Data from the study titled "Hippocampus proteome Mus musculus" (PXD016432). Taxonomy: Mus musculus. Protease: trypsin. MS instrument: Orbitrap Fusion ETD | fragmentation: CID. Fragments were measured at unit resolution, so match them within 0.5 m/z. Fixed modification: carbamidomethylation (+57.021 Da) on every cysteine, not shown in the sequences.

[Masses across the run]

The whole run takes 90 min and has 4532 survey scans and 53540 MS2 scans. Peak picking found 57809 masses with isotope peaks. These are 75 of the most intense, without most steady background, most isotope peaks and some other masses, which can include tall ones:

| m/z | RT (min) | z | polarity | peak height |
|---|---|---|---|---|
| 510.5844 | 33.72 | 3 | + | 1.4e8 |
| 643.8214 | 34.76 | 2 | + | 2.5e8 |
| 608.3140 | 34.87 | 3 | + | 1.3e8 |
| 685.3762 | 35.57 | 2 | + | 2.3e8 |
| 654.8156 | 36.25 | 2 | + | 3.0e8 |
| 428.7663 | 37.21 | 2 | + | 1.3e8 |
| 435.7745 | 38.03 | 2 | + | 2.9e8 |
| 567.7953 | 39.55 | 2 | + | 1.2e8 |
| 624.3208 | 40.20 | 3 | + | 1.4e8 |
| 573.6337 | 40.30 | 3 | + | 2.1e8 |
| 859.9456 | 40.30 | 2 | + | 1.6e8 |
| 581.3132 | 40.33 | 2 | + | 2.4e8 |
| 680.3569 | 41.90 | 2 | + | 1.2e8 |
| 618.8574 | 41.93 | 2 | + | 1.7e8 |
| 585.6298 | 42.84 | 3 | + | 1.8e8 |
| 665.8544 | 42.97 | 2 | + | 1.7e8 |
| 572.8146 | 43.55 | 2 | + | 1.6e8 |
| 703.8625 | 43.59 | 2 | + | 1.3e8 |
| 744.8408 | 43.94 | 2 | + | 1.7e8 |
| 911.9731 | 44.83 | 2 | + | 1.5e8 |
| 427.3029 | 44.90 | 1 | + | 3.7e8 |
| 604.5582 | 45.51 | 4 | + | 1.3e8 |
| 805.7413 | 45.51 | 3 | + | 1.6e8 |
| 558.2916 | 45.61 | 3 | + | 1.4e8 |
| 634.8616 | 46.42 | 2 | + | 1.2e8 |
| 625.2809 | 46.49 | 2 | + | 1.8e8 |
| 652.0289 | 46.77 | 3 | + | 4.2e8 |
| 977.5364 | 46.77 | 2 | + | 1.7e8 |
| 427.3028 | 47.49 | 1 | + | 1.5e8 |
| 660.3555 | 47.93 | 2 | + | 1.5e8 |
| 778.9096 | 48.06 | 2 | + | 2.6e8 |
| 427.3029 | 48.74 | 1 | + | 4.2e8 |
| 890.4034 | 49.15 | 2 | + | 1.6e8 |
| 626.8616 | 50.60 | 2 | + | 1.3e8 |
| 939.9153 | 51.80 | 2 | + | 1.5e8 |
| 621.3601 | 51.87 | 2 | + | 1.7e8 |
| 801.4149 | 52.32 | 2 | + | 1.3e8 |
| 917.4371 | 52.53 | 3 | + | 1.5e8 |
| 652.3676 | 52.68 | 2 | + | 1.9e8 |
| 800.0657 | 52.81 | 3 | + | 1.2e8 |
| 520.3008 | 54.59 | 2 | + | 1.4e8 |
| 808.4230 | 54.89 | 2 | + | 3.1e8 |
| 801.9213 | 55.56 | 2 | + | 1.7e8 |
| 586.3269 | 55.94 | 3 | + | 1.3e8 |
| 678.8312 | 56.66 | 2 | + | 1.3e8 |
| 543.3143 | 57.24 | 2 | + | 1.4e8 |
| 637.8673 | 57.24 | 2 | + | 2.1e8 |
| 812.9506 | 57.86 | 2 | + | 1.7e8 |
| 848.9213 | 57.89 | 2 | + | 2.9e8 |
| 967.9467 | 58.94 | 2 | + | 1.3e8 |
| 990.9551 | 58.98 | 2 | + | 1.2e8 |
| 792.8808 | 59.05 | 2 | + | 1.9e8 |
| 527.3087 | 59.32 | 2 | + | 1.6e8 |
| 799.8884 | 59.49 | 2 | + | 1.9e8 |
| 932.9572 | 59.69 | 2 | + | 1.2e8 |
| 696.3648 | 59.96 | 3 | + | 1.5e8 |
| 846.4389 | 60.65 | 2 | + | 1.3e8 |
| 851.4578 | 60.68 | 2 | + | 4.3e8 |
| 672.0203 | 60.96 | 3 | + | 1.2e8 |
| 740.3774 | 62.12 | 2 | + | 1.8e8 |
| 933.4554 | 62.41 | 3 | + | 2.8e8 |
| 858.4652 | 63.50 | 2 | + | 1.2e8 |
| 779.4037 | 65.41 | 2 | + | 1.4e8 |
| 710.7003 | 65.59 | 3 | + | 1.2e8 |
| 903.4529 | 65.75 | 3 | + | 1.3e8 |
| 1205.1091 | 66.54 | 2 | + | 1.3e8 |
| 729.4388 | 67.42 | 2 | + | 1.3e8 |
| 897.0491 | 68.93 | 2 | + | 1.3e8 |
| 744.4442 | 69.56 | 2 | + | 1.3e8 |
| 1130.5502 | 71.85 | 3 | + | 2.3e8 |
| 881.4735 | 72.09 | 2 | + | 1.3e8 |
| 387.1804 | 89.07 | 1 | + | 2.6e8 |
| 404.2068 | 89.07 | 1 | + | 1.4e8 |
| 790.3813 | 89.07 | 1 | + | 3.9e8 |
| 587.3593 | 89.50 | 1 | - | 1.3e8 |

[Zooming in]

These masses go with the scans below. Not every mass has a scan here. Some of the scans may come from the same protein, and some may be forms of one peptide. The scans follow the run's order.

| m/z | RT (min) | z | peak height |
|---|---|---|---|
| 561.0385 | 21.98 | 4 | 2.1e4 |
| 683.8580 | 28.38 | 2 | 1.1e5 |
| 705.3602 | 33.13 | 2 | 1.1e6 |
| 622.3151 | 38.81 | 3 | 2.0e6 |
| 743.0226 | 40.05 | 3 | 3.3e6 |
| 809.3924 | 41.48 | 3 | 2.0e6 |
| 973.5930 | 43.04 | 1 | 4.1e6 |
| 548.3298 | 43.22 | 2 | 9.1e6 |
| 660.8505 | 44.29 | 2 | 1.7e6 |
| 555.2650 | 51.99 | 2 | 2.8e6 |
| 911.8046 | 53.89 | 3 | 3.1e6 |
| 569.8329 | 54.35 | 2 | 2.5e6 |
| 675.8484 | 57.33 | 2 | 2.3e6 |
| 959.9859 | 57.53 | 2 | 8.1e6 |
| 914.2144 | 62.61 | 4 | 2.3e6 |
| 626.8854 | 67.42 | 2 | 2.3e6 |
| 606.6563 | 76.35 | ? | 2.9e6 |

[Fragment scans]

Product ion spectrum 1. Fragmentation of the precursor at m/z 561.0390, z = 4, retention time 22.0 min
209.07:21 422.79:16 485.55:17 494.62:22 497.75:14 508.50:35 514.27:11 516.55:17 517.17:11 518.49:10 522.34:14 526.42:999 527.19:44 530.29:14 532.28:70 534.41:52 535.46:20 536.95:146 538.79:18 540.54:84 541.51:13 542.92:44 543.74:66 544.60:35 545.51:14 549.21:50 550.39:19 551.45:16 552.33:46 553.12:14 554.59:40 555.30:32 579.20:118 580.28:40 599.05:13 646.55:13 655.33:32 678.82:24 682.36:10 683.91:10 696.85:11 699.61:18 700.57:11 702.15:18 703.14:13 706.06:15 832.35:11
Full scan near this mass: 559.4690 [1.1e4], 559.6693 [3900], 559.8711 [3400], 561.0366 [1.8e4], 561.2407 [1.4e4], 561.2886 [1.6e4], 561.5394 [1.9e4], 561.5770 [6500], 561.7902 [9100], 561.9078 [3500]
Labelled peaks: prec-H3PO4++++ = 536.95, y5 or y10++ = 579.20, b11-H2O++ = 534.41, b12-H3PO4++ = 542.92, b11-H3PO4++ = 494.62, b2 = 209.07
Proposed sequence: HAAPAPSAKSS(ph)PSKHQPPPIR
Posterior probability: 65%
Other possibilities: HAAPAPSAKS(ph)SPSKHQPPPIR 20%
Localization is not certain.
From: Dihydropyrimidinase-related protein 1 (Crmp1, P97427)

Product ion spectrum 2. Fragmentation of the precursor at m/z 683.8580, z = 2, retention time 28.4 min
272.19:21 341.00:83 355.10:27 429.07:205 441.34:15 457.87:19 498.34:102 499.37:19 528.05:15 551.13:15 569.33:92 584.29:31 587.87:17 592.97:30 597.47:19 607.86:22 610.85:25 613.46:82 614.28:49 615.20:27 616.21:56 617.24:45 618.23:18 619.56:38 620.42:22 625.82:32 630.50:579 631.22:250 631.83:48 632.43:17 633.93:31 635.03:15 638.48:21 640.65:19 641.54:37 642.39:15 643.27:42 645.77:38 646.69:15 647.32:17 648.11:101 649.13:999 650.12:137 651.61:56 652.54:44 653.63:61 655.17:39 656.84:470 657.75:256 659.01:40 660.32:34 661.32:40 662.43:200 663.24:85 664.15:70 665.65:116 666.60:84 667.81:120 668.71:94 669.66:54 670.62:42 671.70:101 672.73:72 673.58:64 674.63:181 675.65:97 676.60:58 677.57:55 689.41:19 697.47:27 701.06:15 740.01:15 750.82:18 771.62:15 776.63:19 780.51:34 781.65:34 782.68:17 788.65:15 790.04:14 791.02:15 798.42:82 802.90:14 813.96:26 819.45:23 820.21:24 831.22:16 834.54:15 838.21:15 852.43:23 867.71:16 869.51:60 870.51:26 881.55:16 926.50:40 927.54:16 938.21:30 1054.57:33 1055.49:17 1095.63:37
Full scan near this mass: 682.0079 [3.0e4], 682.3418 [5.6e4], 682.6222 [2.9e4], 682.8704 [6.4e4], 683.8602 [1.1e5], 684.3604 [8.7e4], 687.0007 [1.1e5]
Labelled peaks: prec-H2O++ = 674.63, y4 = 498.34, y5 or b6 = 569.33, y7 or b8 = 798.42, b9 = 869.51, y8 = 926.50, b11 = 1095.63, y9 = 1054.57, y10++ = 584.29, y6 = 697.47, b9 M+1 = 870.51, b9-NH3 = 852.43, y2 = 272.19, y4 M+1 = 499.37, y9 M+1 = 1055.49, y8 M+1 = 927.54
Proposed sequence: GAALQQTQAPEPR
Posterior probability: 90%
From: Microtubule-associated protein 1A (Map1a, Q9QYR6)

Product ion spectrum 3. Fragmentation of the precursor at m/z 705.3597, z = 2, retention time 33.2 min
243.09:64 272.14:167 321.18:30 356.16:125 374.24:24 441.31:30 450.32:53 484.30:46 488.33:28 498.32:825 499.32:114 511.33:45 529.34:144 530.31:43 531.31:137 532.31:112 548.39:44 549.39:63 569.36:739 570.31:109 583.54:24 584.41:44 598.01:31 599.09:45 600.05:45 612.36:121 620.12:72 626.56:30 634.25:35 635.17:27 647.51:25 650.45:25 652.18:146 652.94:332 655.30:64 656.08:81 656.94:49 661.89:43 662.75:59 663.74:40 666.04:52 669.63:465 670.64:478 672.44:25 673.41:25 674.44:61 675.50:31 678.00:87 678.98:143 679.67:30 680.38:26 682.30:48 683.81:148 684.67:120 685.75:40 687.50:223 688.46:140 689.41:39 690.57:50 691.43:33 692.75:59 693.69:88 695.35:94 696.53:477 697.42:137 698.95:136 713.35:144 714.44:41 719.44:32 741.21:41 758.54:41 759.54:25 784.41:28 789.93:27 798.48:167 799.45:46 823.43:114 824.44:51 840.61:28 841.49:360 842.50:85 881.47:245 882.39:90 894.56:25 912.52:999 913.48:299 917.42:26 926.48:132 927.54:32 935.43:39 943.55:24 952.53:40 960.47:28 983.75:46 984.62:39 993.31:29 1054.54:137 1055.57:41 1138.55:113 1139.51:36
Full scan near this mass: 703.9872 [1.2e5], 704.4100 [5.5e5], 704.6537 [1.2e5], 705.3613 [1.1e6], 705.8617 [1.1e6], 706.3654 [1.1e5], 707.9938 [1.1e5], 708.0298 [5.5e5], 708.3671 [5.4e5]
Against scan 2, the neutral mass is about 43.00 Da heavier. Recurring here: scan 2's y2, y4, y6, y8 and y9. Shifted by that mass: that scan's b9 to 912.52, b11 to 1138.55.
Labelled peaks: b9 = 912.52, y4 = 498.32, y5 = 569.36, prec-H2O++ = 696.53, b8 = 841.49, b9 M+1 = 913.48, y7 = 798.48, y2 = 272.14, b7 = 713.35, y6 = 697.42, y9 = 1054.54, y8 = 926.48, b4 = 356.16, b6 = 612.36, b8-H2O = 823.43, y4 M+1 = 499.32, b11 = 1138.55, y5 M+1 = 570.31, b7-H2O = 695.35, b8 M+1 = 842.50, b3 = 243.09, b5 = 484.30, y7 M+1 = 799.45, b7 M+1 = 714.44, y9 M+1 = 1055.57, b11 M+1 = 1139.51, y8 M+1 = 927.54, y6-NH3 = 680.38, b9-H2O = 894.56
Proposed sequence: (carb)-GAALQQTQAPEPR
Posterior probability: 90%
From: Microtubule-associated protein 1A (Map1a, Q9QYR6)

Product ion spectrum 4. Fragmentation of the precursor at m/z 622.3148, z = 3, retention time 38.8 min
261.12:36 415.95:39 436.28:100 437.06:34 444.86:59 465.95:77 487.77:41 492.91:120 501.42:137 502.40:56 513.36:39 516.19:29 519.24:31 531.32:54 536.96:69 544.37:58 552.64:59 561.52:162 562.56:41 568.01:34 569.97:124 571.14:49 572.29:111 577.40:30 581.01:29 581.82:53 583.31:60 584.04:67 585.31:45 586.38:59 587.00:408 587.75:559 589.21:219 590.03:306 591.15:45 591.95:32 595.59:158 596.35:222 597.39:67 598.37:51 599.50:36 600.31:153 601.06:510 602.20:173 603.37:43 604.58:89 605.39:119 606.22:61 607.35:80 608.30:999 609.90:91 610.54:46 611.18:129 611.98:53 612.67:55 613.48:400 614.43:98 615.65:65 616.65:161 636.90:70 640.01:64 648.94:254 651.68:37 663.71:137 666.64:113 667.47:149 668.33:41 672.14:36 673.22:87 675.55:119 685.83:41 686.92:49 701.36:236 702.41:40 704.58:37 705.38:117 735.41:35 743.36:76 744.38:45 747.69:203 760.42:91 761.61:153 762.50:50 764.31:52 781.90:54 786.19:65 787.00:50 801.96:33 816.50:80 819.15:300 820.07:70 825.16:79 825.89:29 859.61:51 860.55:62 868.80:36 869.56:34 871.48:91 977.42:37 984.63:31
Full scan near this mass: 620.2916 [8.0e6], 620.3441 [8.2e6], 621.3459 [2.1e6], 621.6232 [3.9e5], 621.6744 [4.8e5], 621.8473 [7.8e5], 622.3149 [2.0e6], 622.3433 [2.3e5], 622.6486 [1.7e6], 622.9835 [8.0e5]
Labelled peaks: y5 = 590.03, y14++ = 819.15, y15+++ = 589.21, prec-H2O+++ = 616.65, y13++ = 761.61, y5-H2O = 572.29, y7 = 760.42, y5 M+1 = 591.15, b8 = 977.42, y4 = 519.24
Proposed sequence: (carb)-GKDLYLEDQGLAEKDK
Posterior probability: 70%
Other possibilities: GK(carb)DLYLEDQGLAEKDK 15%
Localization is not certain.
From: Microtubule-associated protein 1A (Map1a, Q9QYR6)

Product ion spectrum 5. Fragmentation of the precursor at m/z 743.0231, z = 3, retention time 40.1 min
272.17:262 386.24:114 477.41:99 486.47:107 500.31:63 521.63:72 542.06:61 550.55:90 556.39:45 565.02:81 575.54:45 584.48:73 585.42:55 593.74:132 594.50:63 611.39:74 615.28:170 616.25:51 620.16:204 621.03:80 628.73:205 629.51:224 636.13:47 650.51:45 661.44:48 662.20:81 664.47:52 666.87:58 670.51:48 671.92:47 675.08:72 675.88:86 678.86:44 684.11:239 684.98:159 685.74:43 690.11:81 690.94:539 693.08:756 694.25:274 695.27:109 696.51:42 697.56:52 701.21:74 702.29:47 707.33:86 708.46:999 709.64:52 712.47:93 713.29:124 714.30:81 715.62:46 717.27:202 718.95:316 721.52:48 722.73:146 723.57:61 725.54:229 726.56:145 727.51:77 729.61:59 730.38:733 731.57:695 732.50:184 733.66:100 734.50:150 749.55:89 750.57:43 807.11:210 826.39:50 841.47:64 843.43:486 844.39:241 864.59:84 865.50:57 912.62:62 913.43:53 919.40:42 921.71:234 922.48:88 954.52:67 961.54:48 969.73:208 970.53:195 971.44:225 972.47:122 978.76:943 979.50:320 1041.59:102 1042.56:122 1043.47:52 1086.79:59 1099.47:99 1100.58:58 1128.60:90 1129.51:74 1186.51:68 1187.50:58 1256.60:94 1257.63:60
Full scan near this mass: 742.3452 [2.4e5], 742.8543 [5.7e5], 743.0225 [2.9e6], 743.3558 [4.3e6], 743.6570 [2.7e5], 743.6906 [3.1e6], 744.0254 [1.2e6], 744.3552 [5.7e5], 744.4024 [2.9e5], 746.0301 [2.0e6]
Labelled peaks: b18++ = 978.76, b13++ = 693.08, y6 = 730.38, y7 = 843.43, y2 = 272.17, y7 M+1 = 844.39, b17++ = 921.71, y8 = 971.44, b15++ = 807.11, b12++ = 628.73, y5 = 615.28, y11++ or b11++ = 593.74, y6-NH3 = 713.29, y8 M+1 = 972.47, y9 = 1042.56, y3 = 386.24, y8++ = 486.47, b9 = 1041.59, y10 = 1099.47, b12 = 1256.60, b10 = 1128.60, y10++ = 550.55, b14++ = 749.55, b16++ = 864.59, b10++ = 565.02, b10 M+1 = 1129.51, y11 = 1186.51, b7 = 841.47, y4 = 500.31, b12 M+1 = 1257.63, y11 M+1 = 1187.50, y10 M+1 = 1100.58, y9 M+1 = 1043.47, y5 M+1 = 616.25, y7-NH3 = 826.39, y12++ = 650.51
Proposed sequence: NLHQSNFSLSGAQIDDNNPR
Posterior probability: 99%
From: Dihydropyrimidinase-related protein 1 (Crmp1, P97427)

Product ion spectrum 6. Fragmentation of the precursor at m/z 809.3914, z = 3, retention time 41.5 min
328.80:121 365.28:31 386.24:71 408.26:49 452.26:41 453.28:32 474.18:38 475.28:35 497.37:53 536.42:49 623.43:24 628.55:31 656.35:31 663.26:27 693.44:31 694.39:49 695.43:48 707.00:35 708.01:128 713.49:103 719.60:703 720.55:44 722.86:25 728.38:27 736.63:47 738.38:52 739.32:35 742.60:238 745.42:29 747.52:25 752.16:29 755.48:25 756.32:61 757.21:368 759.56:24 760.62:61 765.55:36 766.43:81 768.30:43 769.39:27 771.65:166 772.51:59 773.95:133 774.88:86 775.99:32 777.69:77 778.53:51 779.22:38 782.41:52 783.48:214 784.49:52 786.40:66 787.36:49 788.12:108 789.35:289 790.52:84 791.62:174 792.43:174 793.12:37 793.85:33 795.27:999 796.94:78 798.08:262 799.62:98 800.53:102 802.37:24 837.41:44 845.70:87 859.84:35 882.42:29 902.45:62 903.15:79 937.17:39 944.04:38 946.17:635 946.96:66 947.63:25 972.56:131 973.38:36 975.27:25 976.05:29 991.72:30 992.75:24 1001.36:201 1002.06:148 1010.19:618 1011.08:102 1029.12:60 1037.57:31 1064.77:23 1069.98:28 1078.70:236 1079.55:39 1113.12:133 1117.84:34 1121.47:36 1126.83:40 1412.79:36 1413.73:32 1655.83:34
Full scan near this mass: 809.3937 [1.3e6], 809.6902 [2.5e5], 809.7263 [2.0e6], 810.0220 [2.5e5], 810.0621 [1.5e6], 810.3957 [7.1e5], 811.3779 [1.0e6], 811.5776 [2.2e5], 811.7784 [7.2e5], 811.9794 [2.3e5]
Labelled peaks: y19+++ or y13-H2O++ = 719.60, y17++ = 946.17, y18++ = 1010.19, y20+++ = 757.21, y19++ = 1078.70, y18-H2O++ or y18-NH3++ = 1001.36, y5++ = 328.80, y15++ = 845.70, y16++ = 902.45, b3 = 408.26, b4 = 536.42, b15 = 1655.83, y5 = 656.35, y11++ = 628.55, y13++ = 728.38, b5 = 623.43
Proposed sequence: (carb)-NLHQSNFSLSGAQIDDNNPRR
Posterior probability: 80%
From: Dihydropyrimidinase-related protein 1 (Crmp1, P97427), if the peptide is right

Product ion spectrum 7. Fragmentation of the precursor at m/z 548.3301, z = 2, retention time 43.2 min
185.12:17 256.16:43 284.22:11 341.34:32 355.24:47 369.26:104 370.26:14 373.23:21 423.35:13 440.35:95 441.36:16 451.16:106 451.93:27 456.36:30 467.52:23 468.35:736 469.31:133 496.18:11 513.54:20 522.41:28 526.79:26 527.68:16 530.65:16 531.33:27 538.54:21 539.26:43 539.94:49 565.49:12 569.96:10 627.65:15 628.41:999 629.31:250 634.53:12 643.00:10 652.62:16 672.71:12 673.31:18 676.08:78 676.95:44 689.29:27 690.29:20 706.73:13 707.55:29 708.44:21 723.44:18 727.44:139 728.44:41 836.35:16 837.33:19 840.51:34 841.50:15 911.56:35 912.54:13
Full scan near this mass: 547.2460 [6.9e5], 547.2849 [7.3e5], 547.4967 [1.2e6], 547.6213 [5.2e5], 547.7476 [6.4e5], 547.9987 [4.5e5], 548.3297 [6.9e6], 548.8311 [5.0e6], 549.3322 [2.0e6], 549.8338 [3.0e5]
Labelled peaks: y6 = 628.41, b5 = 468.35, y6 M+1 = 629.31, y7 = 727.44, b5 M+1 = 469.31, b4 = 369.26, a5 = 440.35, b3 = 256.16, prec-H2O++ = 539.26, y7 M+1 = 728.44, y9 = 911.56, y8 = 840.51, a4 = 341.34, y5 = 531.33, y3 = 373.23, y8 M+1 = 841.50, b4 M+1 = 370.26, y9 M+1 = 912.54
Proposed sequence: ALALVPGTPTR
Posterior probability: 99%
From: Microtubule-associated protein 1A (Map1a, Q9QYR6)

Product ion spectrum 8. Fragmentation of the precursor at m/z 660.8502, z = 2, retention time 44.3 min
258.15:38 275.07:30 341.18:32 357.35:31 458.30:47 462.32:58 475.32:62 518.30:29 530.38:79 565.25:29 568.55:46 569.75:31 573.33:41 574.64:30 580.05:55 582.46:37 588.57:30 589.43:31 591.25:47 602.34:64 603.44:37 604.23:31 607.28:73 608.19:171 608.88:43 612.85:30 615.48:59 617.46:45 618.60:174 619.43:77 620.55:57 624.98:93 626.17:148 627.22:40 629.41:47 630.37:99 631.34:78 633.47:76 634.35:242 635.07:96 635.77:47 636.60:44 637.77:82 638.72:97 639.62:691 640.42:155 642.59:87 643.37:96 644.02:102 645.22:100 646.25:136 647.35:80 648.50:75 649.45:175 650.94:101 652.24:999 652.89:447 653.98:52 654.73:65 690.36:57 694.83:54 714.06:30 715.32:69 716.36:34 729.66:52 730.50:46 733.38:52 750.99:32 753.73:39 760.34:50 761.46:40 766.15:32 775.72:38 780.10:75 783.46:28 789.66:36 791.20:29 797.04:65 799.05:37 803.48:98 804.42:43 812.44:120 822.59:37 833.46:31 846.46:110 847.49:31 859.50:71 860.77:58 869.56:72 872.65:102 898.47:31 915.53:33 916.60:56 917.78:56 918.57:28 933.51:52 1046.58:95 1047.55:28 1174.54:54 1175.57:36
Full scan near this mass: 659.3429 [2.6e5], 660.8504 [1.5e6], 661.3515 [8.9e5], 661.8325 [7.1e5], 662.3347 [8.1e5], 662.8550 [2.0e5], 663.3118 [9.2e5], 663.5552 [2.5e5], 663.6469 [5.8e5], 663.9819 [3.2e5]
Labelled peaks: prec-H2O++ = 652.24, a5 = 634.35, b7 = 846.46, b9 = 1046.58, y8 = 859.50, b6-H2O = 715.32, y4 = 475.32, b3 = 462.32, b10 = 1174.54, b8 = 933.51, b6 = 733.38, b4 = 591.25, b4-H2O = 573.33, y2-NH3 = 258.15, b10 M+1 = 1175.57, b7 M+1 = 847.49, y2 = 275.07, b9 M+1 = 1047.55
Proposed sequence: (carb)-RFDEAALSIQK
Posterior probability: 55%
From: Gamma-soluble NSF attachment protein (Napg, Q9CWZ7), if the peptide is right

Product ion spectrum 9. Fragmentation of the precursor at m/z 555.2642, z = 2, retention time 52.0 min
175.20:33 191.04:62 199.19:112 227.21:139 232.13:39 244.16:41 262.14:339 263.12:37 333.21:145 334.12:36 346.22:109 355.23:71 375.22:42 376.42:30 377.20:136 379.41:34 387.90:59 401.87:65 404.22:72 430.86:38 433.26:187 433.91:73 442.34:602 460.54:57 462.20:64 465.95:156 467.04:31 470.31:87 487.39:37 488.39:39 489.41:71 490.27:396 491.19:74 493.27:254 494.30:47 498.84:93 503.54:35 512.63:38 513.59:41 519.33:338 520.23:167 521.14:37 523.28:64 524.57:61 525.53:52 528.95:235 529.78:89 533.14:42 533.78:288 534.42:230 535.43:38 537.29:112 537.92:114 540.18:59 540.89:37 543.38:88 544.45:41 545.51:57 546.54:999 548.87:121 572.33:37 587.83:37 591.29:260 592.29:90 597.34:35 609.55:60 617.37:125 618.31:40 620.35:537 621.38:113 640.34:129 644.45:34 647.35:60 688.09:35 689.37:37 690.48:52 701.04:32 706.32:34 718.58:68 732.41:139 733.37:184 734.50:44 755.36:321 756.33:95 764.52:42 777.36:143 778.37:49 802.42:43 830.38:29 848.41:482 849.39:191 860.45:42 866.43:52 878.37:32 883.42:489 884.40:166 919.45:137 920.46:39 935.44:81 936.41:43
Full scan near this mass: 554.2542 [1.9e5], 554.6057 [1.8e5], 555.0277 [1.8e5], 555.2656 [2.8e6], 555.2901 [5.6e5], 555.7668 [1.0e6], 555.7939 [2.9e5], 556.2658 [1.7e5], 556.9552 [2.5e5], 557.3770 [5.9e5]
Labelled peaks: prec-H2O++ = 546.54, y6 = 620.35, y8 = 848.41, b4 = 490.27, y2 or b2 = 262.14, y5 = 519.33, b5 = 591.29, y8 M+1 = 849.39, y7 = 733.37, y3 = 333.21, b7 = 777.36, y9 = 919.45, b3 = 377.20, y6 M+1 = 621.38, b5 M+1 = 592.29, b9 = 935.44, b4 M+1 = 491.19, y4 = 404.22, a4 = 462.20, b1 = 191.04, b7 M+1 = 778.37, y7 M+1 = 734.50, b9 M+1 = 936.41, y9 M+1 = 920.46, b6 = 706.32, y1 = 175.20
Proposed sequence: (carb)-FADLTDAASR
Posterior probability: 90%
From: Glial fibrillary acidic protein (Gfap, P03995)

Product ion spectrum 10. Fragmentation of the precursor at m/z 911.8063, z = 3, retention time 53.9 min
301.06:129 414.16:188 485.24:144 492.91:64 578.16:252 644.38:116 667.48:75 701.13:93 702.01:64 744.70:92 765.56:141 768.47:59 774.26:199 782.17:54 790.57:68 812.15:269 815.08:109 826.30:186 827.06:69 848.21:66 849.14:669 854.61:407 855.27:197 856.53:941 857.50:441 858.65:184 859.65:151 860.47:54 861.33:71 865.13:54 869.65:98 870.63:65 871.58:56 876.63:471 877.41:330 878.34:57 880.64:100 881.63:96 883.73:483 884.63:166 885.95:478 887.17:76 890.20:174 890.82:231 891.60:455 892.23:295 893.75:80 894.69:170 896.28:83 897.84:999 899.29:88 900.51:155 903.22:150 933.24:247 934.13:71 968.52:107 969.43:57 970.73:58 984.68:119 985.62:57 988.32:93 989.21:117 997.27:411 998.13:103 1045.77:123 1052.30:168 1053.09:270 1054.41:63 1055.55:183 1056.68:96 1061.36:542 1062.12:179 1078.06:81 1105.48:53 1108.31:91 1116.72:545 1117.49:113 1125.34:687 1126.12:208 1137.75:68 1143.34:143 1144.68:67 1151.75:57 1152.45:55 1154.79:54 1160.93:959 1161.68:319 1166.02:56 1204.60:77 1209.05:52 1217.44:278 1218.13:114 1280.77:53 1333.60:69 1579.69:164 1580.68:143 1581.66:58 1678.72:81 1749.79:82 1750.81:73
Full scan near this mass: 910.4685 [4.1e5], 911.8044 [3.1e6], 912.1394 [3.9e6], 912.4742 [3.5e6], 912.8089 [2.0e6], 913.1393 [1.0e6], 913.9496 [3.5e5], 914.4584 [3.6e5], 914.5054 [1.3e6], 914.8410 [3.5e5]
Labelled peaks: y21++ = 1160.93, y8 = 856.53, y20++ = 1125.34, y19++ = 1061.36, y16++ = 883.73, y8 M+1 = 857.50, y18++ = 997.27, y23+++ = 854.61, y22++ = 1217.44, y22+++ = 812.15, y11++ = 578.16, y17++ = 933.24, y21+++ = 774.26, b3 = 414.16, y10 = 1055.55, y19-H2O++ = 1052.30, b13 = 1579.69, b4 = 485.24, b13 M+1 = 1580.68, y14++ = 765.56, b2 = 301.06, b18++ = 1045.77, y9 = 984.68, y6 = 644.38, y15++ = 815.08, b8 = 968.52, y10 M+1 = 1056.68, y13++ = 701.13, b17++ or y18-H2O++ = 988.32, b15 = 1749.79, b14 = 1678.72, b10 = 1204.60, b11++ = 667.48, b15 M+1 = 1750.81, b11 = 1333.60, y11-NH3 = 1137.75, b13++ = 790.57, y9++ = 492.91, y9 M+1 = 985.62, y21-H2O++ = 1151.75, b8 M+1 = 969.43, y11 = 1154.79, b9 = 1105.48
Proposed sequence: (carb)-EQLAQQQVHVEMDVAKPDLTAALR
Posterior probability: 85%
From: Glial fibrillary acidic protein (Gfap, P03995)

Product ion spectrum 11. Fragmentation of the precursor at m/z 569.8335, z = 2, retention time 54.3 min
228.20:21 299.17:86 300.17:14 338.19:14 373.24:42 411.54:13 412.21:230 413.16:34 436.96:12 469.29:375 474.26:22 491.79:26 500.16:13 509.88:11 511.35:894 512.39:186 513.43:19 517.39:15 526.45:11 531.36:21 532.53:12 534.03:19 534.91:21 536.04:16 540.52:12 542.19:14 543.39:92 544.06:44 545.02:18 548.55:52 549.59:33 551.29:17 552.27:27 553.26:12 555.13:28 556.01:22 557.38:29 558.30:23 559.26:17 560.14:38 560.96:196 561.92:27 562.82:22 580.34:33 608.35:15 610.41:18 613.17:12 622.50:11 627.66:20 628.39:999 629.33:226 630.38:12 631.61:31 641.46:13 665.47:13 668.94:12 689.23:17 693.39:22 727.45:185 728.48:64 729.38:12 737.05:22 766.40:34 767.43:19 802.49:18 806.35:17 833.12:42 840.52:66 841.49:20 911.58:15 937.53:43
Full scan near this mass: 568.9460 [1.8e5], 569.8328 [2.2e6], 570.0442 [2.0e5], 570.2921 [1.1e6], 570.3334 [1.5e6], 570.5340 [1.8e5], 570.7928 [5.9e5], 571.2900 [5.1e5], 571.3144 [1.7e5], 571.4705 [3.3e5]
Compared with scan 7, this peptide measures about 43.01 Da heavier. Shared peaks include scan 7's y3, y5, y6, y7 and y8. Shifted by that mass: that scan's b3 to 299.17, b4 to 412.21, b5 to 511.35.
Labelled peaks: y6 = 628.39, b5 = 511.35, b4 = 412.21, y6 M+1 = 629.33, prec-H2O++ = 560.96, b5 M+1 = 512.39, y7 = 727.45, b3 = 299.17, y8 = 840.52, y7 M+1 = 728.48, y3 = 373.24, b4 M+1 = 413.16, b8 = 766.40, y4 = 474.26, y5 = 531.36, b2 = 228.20, y8 M+1 = 841.49, b8 M+1 = 767.43
Proposed sequence: (carb)-ALALVPGTPTR
Posterior probability: 90%
From: Microtubule-associated protein 1A (Map1a, Q9QYR6)

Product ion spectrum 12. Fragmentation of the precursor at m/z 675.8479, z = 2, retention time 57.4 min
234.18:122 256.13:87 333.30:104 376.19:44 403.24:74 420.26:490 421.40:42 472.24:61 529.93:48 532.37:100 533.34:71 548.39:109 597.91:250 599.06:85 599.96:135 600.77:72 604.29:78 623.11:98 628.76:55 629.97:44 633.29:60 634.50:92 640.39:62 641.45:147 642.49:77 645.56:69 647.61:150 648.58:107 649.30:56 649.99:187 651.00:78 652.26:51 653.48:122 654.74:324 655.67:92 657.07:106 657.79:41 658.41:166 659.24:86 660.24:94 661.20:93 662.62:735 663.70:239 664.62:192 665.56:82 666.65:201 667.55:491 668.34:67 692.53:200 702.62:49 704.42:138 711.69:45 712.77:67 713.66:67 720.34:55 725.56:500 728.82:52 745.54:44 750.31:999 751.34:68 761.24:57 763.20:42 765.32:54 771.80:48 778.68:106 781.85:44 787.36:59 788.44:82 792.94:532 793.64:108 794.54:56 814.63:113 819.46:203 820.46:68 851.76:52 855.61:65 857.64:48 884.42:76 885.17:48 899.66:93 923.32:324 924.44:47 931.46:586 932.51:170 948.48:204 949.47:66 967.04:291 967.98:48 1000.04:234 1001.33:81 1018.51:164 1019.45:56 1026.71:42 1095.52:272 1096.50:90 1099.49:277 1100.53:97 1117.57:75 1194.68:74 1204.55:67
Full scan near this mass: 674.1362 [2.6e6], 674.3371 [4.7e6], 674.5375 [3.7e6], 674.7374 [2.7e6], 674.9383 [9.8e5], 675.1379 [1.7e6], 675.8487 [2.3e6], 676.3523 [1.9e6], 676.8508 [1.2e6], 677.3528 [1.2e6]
Labelled peaks: b8 = 931.46, y4 = 420.26, b10-H2O = 1099.49, y10 = 1095.52, y11++ = 597.91, y9 = 948.48, y8 = 819.46, b8 M+1 = 932.51, b9 = 1018.51, y7 = 704.42, y2 = 234.18, y10++ = 548.39, y3 = 333.30, b4 = 532.37, y10 M+1 = 1096.50, b2 = 256.13, b10 = 1117.57, y11 = 1194.68, y5 = 533.34, y8 M+1 = 820.46, b11 = 1204.55, y9 M+1 = 949.47, b9 M+1 = 1019.45, y4 M+1 = 421.40
Proposed sequence: (carb)-IVFEDGNISVSK
Posterior probability: 90%
From: Dihydropyrimidinase-related protein 1 (Crmp1, P97427)

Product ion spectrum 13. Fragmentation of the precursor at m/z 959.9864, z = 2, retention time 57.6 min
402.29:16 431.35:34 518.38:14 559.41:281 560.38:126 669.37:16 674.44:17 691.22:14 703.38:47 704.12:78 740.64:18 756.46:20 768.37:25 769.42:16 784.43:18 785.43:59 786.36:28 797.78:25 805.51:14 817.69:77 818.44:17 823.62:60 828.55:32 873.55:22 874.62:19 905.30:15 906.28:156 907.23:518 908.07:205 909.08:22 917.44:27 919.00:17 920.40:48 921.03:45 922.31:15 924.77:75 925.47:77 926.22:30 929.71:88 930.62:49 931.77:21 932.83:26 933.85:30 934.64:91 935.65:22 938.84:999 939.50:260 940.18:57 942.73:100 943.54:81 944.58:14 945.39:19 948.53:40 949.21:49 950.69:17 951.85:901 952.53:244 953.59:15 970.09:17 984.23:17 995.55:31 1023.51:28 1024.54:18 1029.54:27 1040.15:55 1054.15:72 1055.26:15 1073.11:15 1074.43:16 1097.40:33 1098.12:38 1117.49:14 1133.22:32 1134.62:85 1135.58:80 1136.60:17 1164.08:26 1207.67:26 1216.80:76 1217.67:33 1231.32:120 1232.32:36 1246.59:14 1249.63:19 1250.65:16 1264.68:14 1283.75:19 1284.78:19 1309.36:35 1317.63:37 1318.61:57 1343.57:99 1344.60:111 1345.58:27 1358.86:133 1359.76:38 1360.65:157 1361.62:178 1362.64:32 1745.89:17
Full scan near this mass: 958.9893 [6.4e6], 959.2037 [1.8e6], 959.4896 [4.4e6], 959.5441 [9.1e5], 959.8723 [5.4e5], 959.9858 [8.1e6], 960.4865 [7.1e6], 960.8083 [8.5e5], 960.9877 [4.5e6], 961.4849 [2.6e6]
Labelled peaks: prec-NH3++ = 951.85, y5 = 559.41, b11 = 1360.65, y5 M+1 = 560.38, b11-NH3 = 1343.57, y10 = 1134.62, y14++ = 817.69, y12++ = 703.38, b8-NH3 = 1029.54, b6-NH3 = 768.37, y8 = 873.55
Proposed sequence: (carb)-LEVERDNFAQDLGTLR
Posterior probability: 85%
From: Glial fibrillary acidic protein (Gfap, P03995)

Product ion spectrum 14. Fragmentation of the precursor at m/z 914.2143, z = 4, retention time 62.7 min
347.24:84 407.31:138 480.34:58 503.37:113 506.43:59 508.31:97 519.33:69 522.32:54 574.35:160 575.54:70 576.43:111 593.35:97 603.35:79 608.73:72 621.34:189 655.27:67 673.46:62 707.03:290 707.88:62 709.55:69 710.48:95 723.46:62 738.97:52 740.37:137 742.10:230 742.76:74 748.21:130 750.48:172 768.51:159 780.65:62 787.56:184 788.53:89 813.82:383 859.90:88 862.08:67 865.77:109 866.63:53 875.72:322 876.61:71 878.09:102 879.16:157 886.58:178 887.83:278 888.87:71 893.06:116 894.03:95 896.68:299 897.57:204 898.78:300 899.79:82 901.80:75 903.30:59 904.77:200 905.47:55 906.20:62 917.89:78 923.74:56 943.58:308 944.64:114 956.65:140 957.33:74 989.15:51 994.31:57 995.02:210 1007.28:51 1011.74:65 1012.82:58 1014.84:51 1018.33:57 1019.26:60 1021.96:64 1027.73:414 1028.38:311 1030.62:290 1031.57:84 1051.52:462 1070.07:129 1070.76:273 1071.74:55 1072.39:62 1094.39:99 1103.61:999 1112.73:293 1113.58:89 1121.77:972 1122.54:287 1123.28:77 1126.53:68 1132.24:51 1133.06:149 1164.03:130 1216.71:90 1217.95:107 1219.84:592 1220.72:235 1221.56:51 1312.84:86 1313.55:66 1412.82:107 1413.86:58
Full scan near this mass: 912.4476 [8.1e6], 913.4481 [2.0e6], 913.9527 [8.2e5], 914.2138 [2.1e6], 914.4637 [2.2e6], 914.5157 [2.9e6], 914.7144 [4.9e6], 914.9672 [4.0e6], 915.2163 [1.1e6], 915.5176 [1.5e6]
Labelled peaks: no ion series assigned
Proposed sequence: unknown

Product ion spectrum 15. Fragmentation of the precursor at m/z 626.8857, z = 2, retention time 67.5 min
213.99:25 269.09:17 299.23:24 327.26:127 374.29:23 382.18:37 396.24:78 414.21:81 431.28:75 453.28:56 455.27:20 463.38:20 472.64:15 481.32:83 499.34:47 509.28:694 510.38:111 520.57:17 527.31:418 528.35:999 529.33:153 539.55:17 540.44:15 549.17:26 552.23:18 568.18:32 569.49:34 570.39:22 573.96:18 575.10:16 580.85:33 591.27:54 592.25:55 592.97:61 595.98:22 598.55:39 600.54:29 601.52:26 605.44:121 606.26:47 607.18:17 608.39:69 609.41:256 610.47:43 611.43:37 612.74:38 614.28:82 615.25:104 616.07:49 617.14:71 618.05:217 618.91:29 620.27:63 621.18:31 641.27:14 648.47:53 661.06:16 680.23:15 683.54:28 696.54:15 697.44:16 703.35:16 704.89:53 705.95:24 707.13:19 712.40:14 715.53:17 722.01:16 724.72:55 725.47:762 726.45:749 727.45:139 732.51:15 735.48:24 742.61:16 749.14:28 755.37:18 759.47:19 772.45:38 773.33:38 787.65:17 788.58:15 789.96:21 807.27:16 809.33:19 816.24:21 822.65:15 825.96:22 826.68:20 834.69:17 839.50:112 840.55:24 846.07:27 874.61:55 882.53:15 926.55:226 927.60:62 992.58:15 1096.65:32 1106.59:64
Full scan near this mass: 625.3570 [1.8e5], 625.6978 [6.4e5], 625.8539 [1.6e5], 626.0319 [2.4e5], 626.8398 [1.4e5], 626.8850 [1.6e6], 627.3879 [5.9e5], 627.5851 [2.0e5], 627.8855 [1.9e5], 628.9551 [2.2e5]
Labelled peaks: y6 = 528.35, b7 = 725.47, y8 = 726.45, b5-H2O = 509.28, b5 = 527.31, y7-H2O = 609.41, y10 = 926.55, prec-H2O++ = 618.05, y6 M+1 = 529.33, y8 M+1 = 727.45, b3 = 327.26, y9 = 839.50, b5-H2O M+1 = 510.38, b4 = 414.21, b4-H2O = 396.24, y5 = 431.28, b6-H2O = 608.39, b12 = 1106.59, y10 M+1 = 927.60, a5 = 499.34, y7-H2O M+1 = 610.47, y12 = 1096.65, y9 M+1 = 840.55, y4 = 374.29
Proposed sequence: (carb)-LGLSLVVPGGGIK
Posterior probability: 90%
From: Gamma-soluble NSF attachment protein (Napg, Q9CWZ7)

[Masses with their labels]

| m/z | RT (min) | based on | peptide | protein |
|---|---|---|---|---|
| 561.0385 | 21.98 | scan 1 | HAAPAPSAKSS(ph)PSKHQPPPIR (site uncertain) | Crmp1 |
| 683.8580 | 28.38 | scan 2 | GAALQQTQAPEPR | Map1a |
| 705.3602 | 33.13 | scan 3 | (carb)-GAALQQTQAPEPR | Map1a |
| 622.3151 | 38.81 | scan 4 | (carb)-GKDLYLEDQGLAEKDK (site uncertain) | Map1a |
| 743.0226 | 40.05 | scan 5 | NLHQSNFSLSGAQIDDNNPR | Crmp1 |
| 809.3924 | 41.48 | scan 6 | (carb)-NLHQSNFSLSGAQIDDNNPRR (uncertain) | Crmp1, if the peptide is right |
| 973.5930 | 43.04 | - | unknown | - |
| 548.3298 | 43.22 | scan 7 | ALALVPGTPTR | Map1a |
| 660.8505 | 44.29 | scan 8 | (carb)-RFDEAALSIQK (uncertain) | Napg, if the peptide is right |
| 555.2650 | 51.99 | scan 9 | (carb)-FADLTDAASR | Gfap |
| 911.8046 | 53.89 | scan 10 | (carb)-EQLAQQQVHVEMDVAKPDLTAALR | Gfap |
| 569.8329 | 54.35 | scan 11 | (carb)-ALALVPGTPTR | Map1a |
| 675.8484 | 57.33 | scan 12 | (carb)-IVFEDGNISVSK | Crmp1 |
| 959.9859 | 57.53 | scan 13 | (carb)-LEVERDNFAQDLGTLR | Gfap |
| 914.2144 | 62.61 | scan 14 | unknown | - |
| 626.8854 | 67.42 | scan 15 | (carb)-LGLSLVVPGGGIK | Napg |
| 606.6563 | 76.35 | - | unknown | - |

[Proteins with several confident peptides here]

- Scans 1, 5 and 12: 3 peptides of Dihydropyrimidinase-related protein 1 (Crmp1, P97427). These scans cover residues 452-463 and 512-552 of its 572 residues. Scan 6 may belong here too.
- Scans 2, 3, 4, 7 and 11: 3 peptides of Microtubule-associated protein 1A (Map1a, Q9QYR6). These scans cover residues 1417-1432, 1438-1450 and 2175-2185 of its 2776 residues.
- Scans 9, 10 and 13: 3 peptides of Glial fibrillary acidic protein (Gfap, P03995). These scans cover residues 134-149, 210-233 and 258-267 of its 430 residues.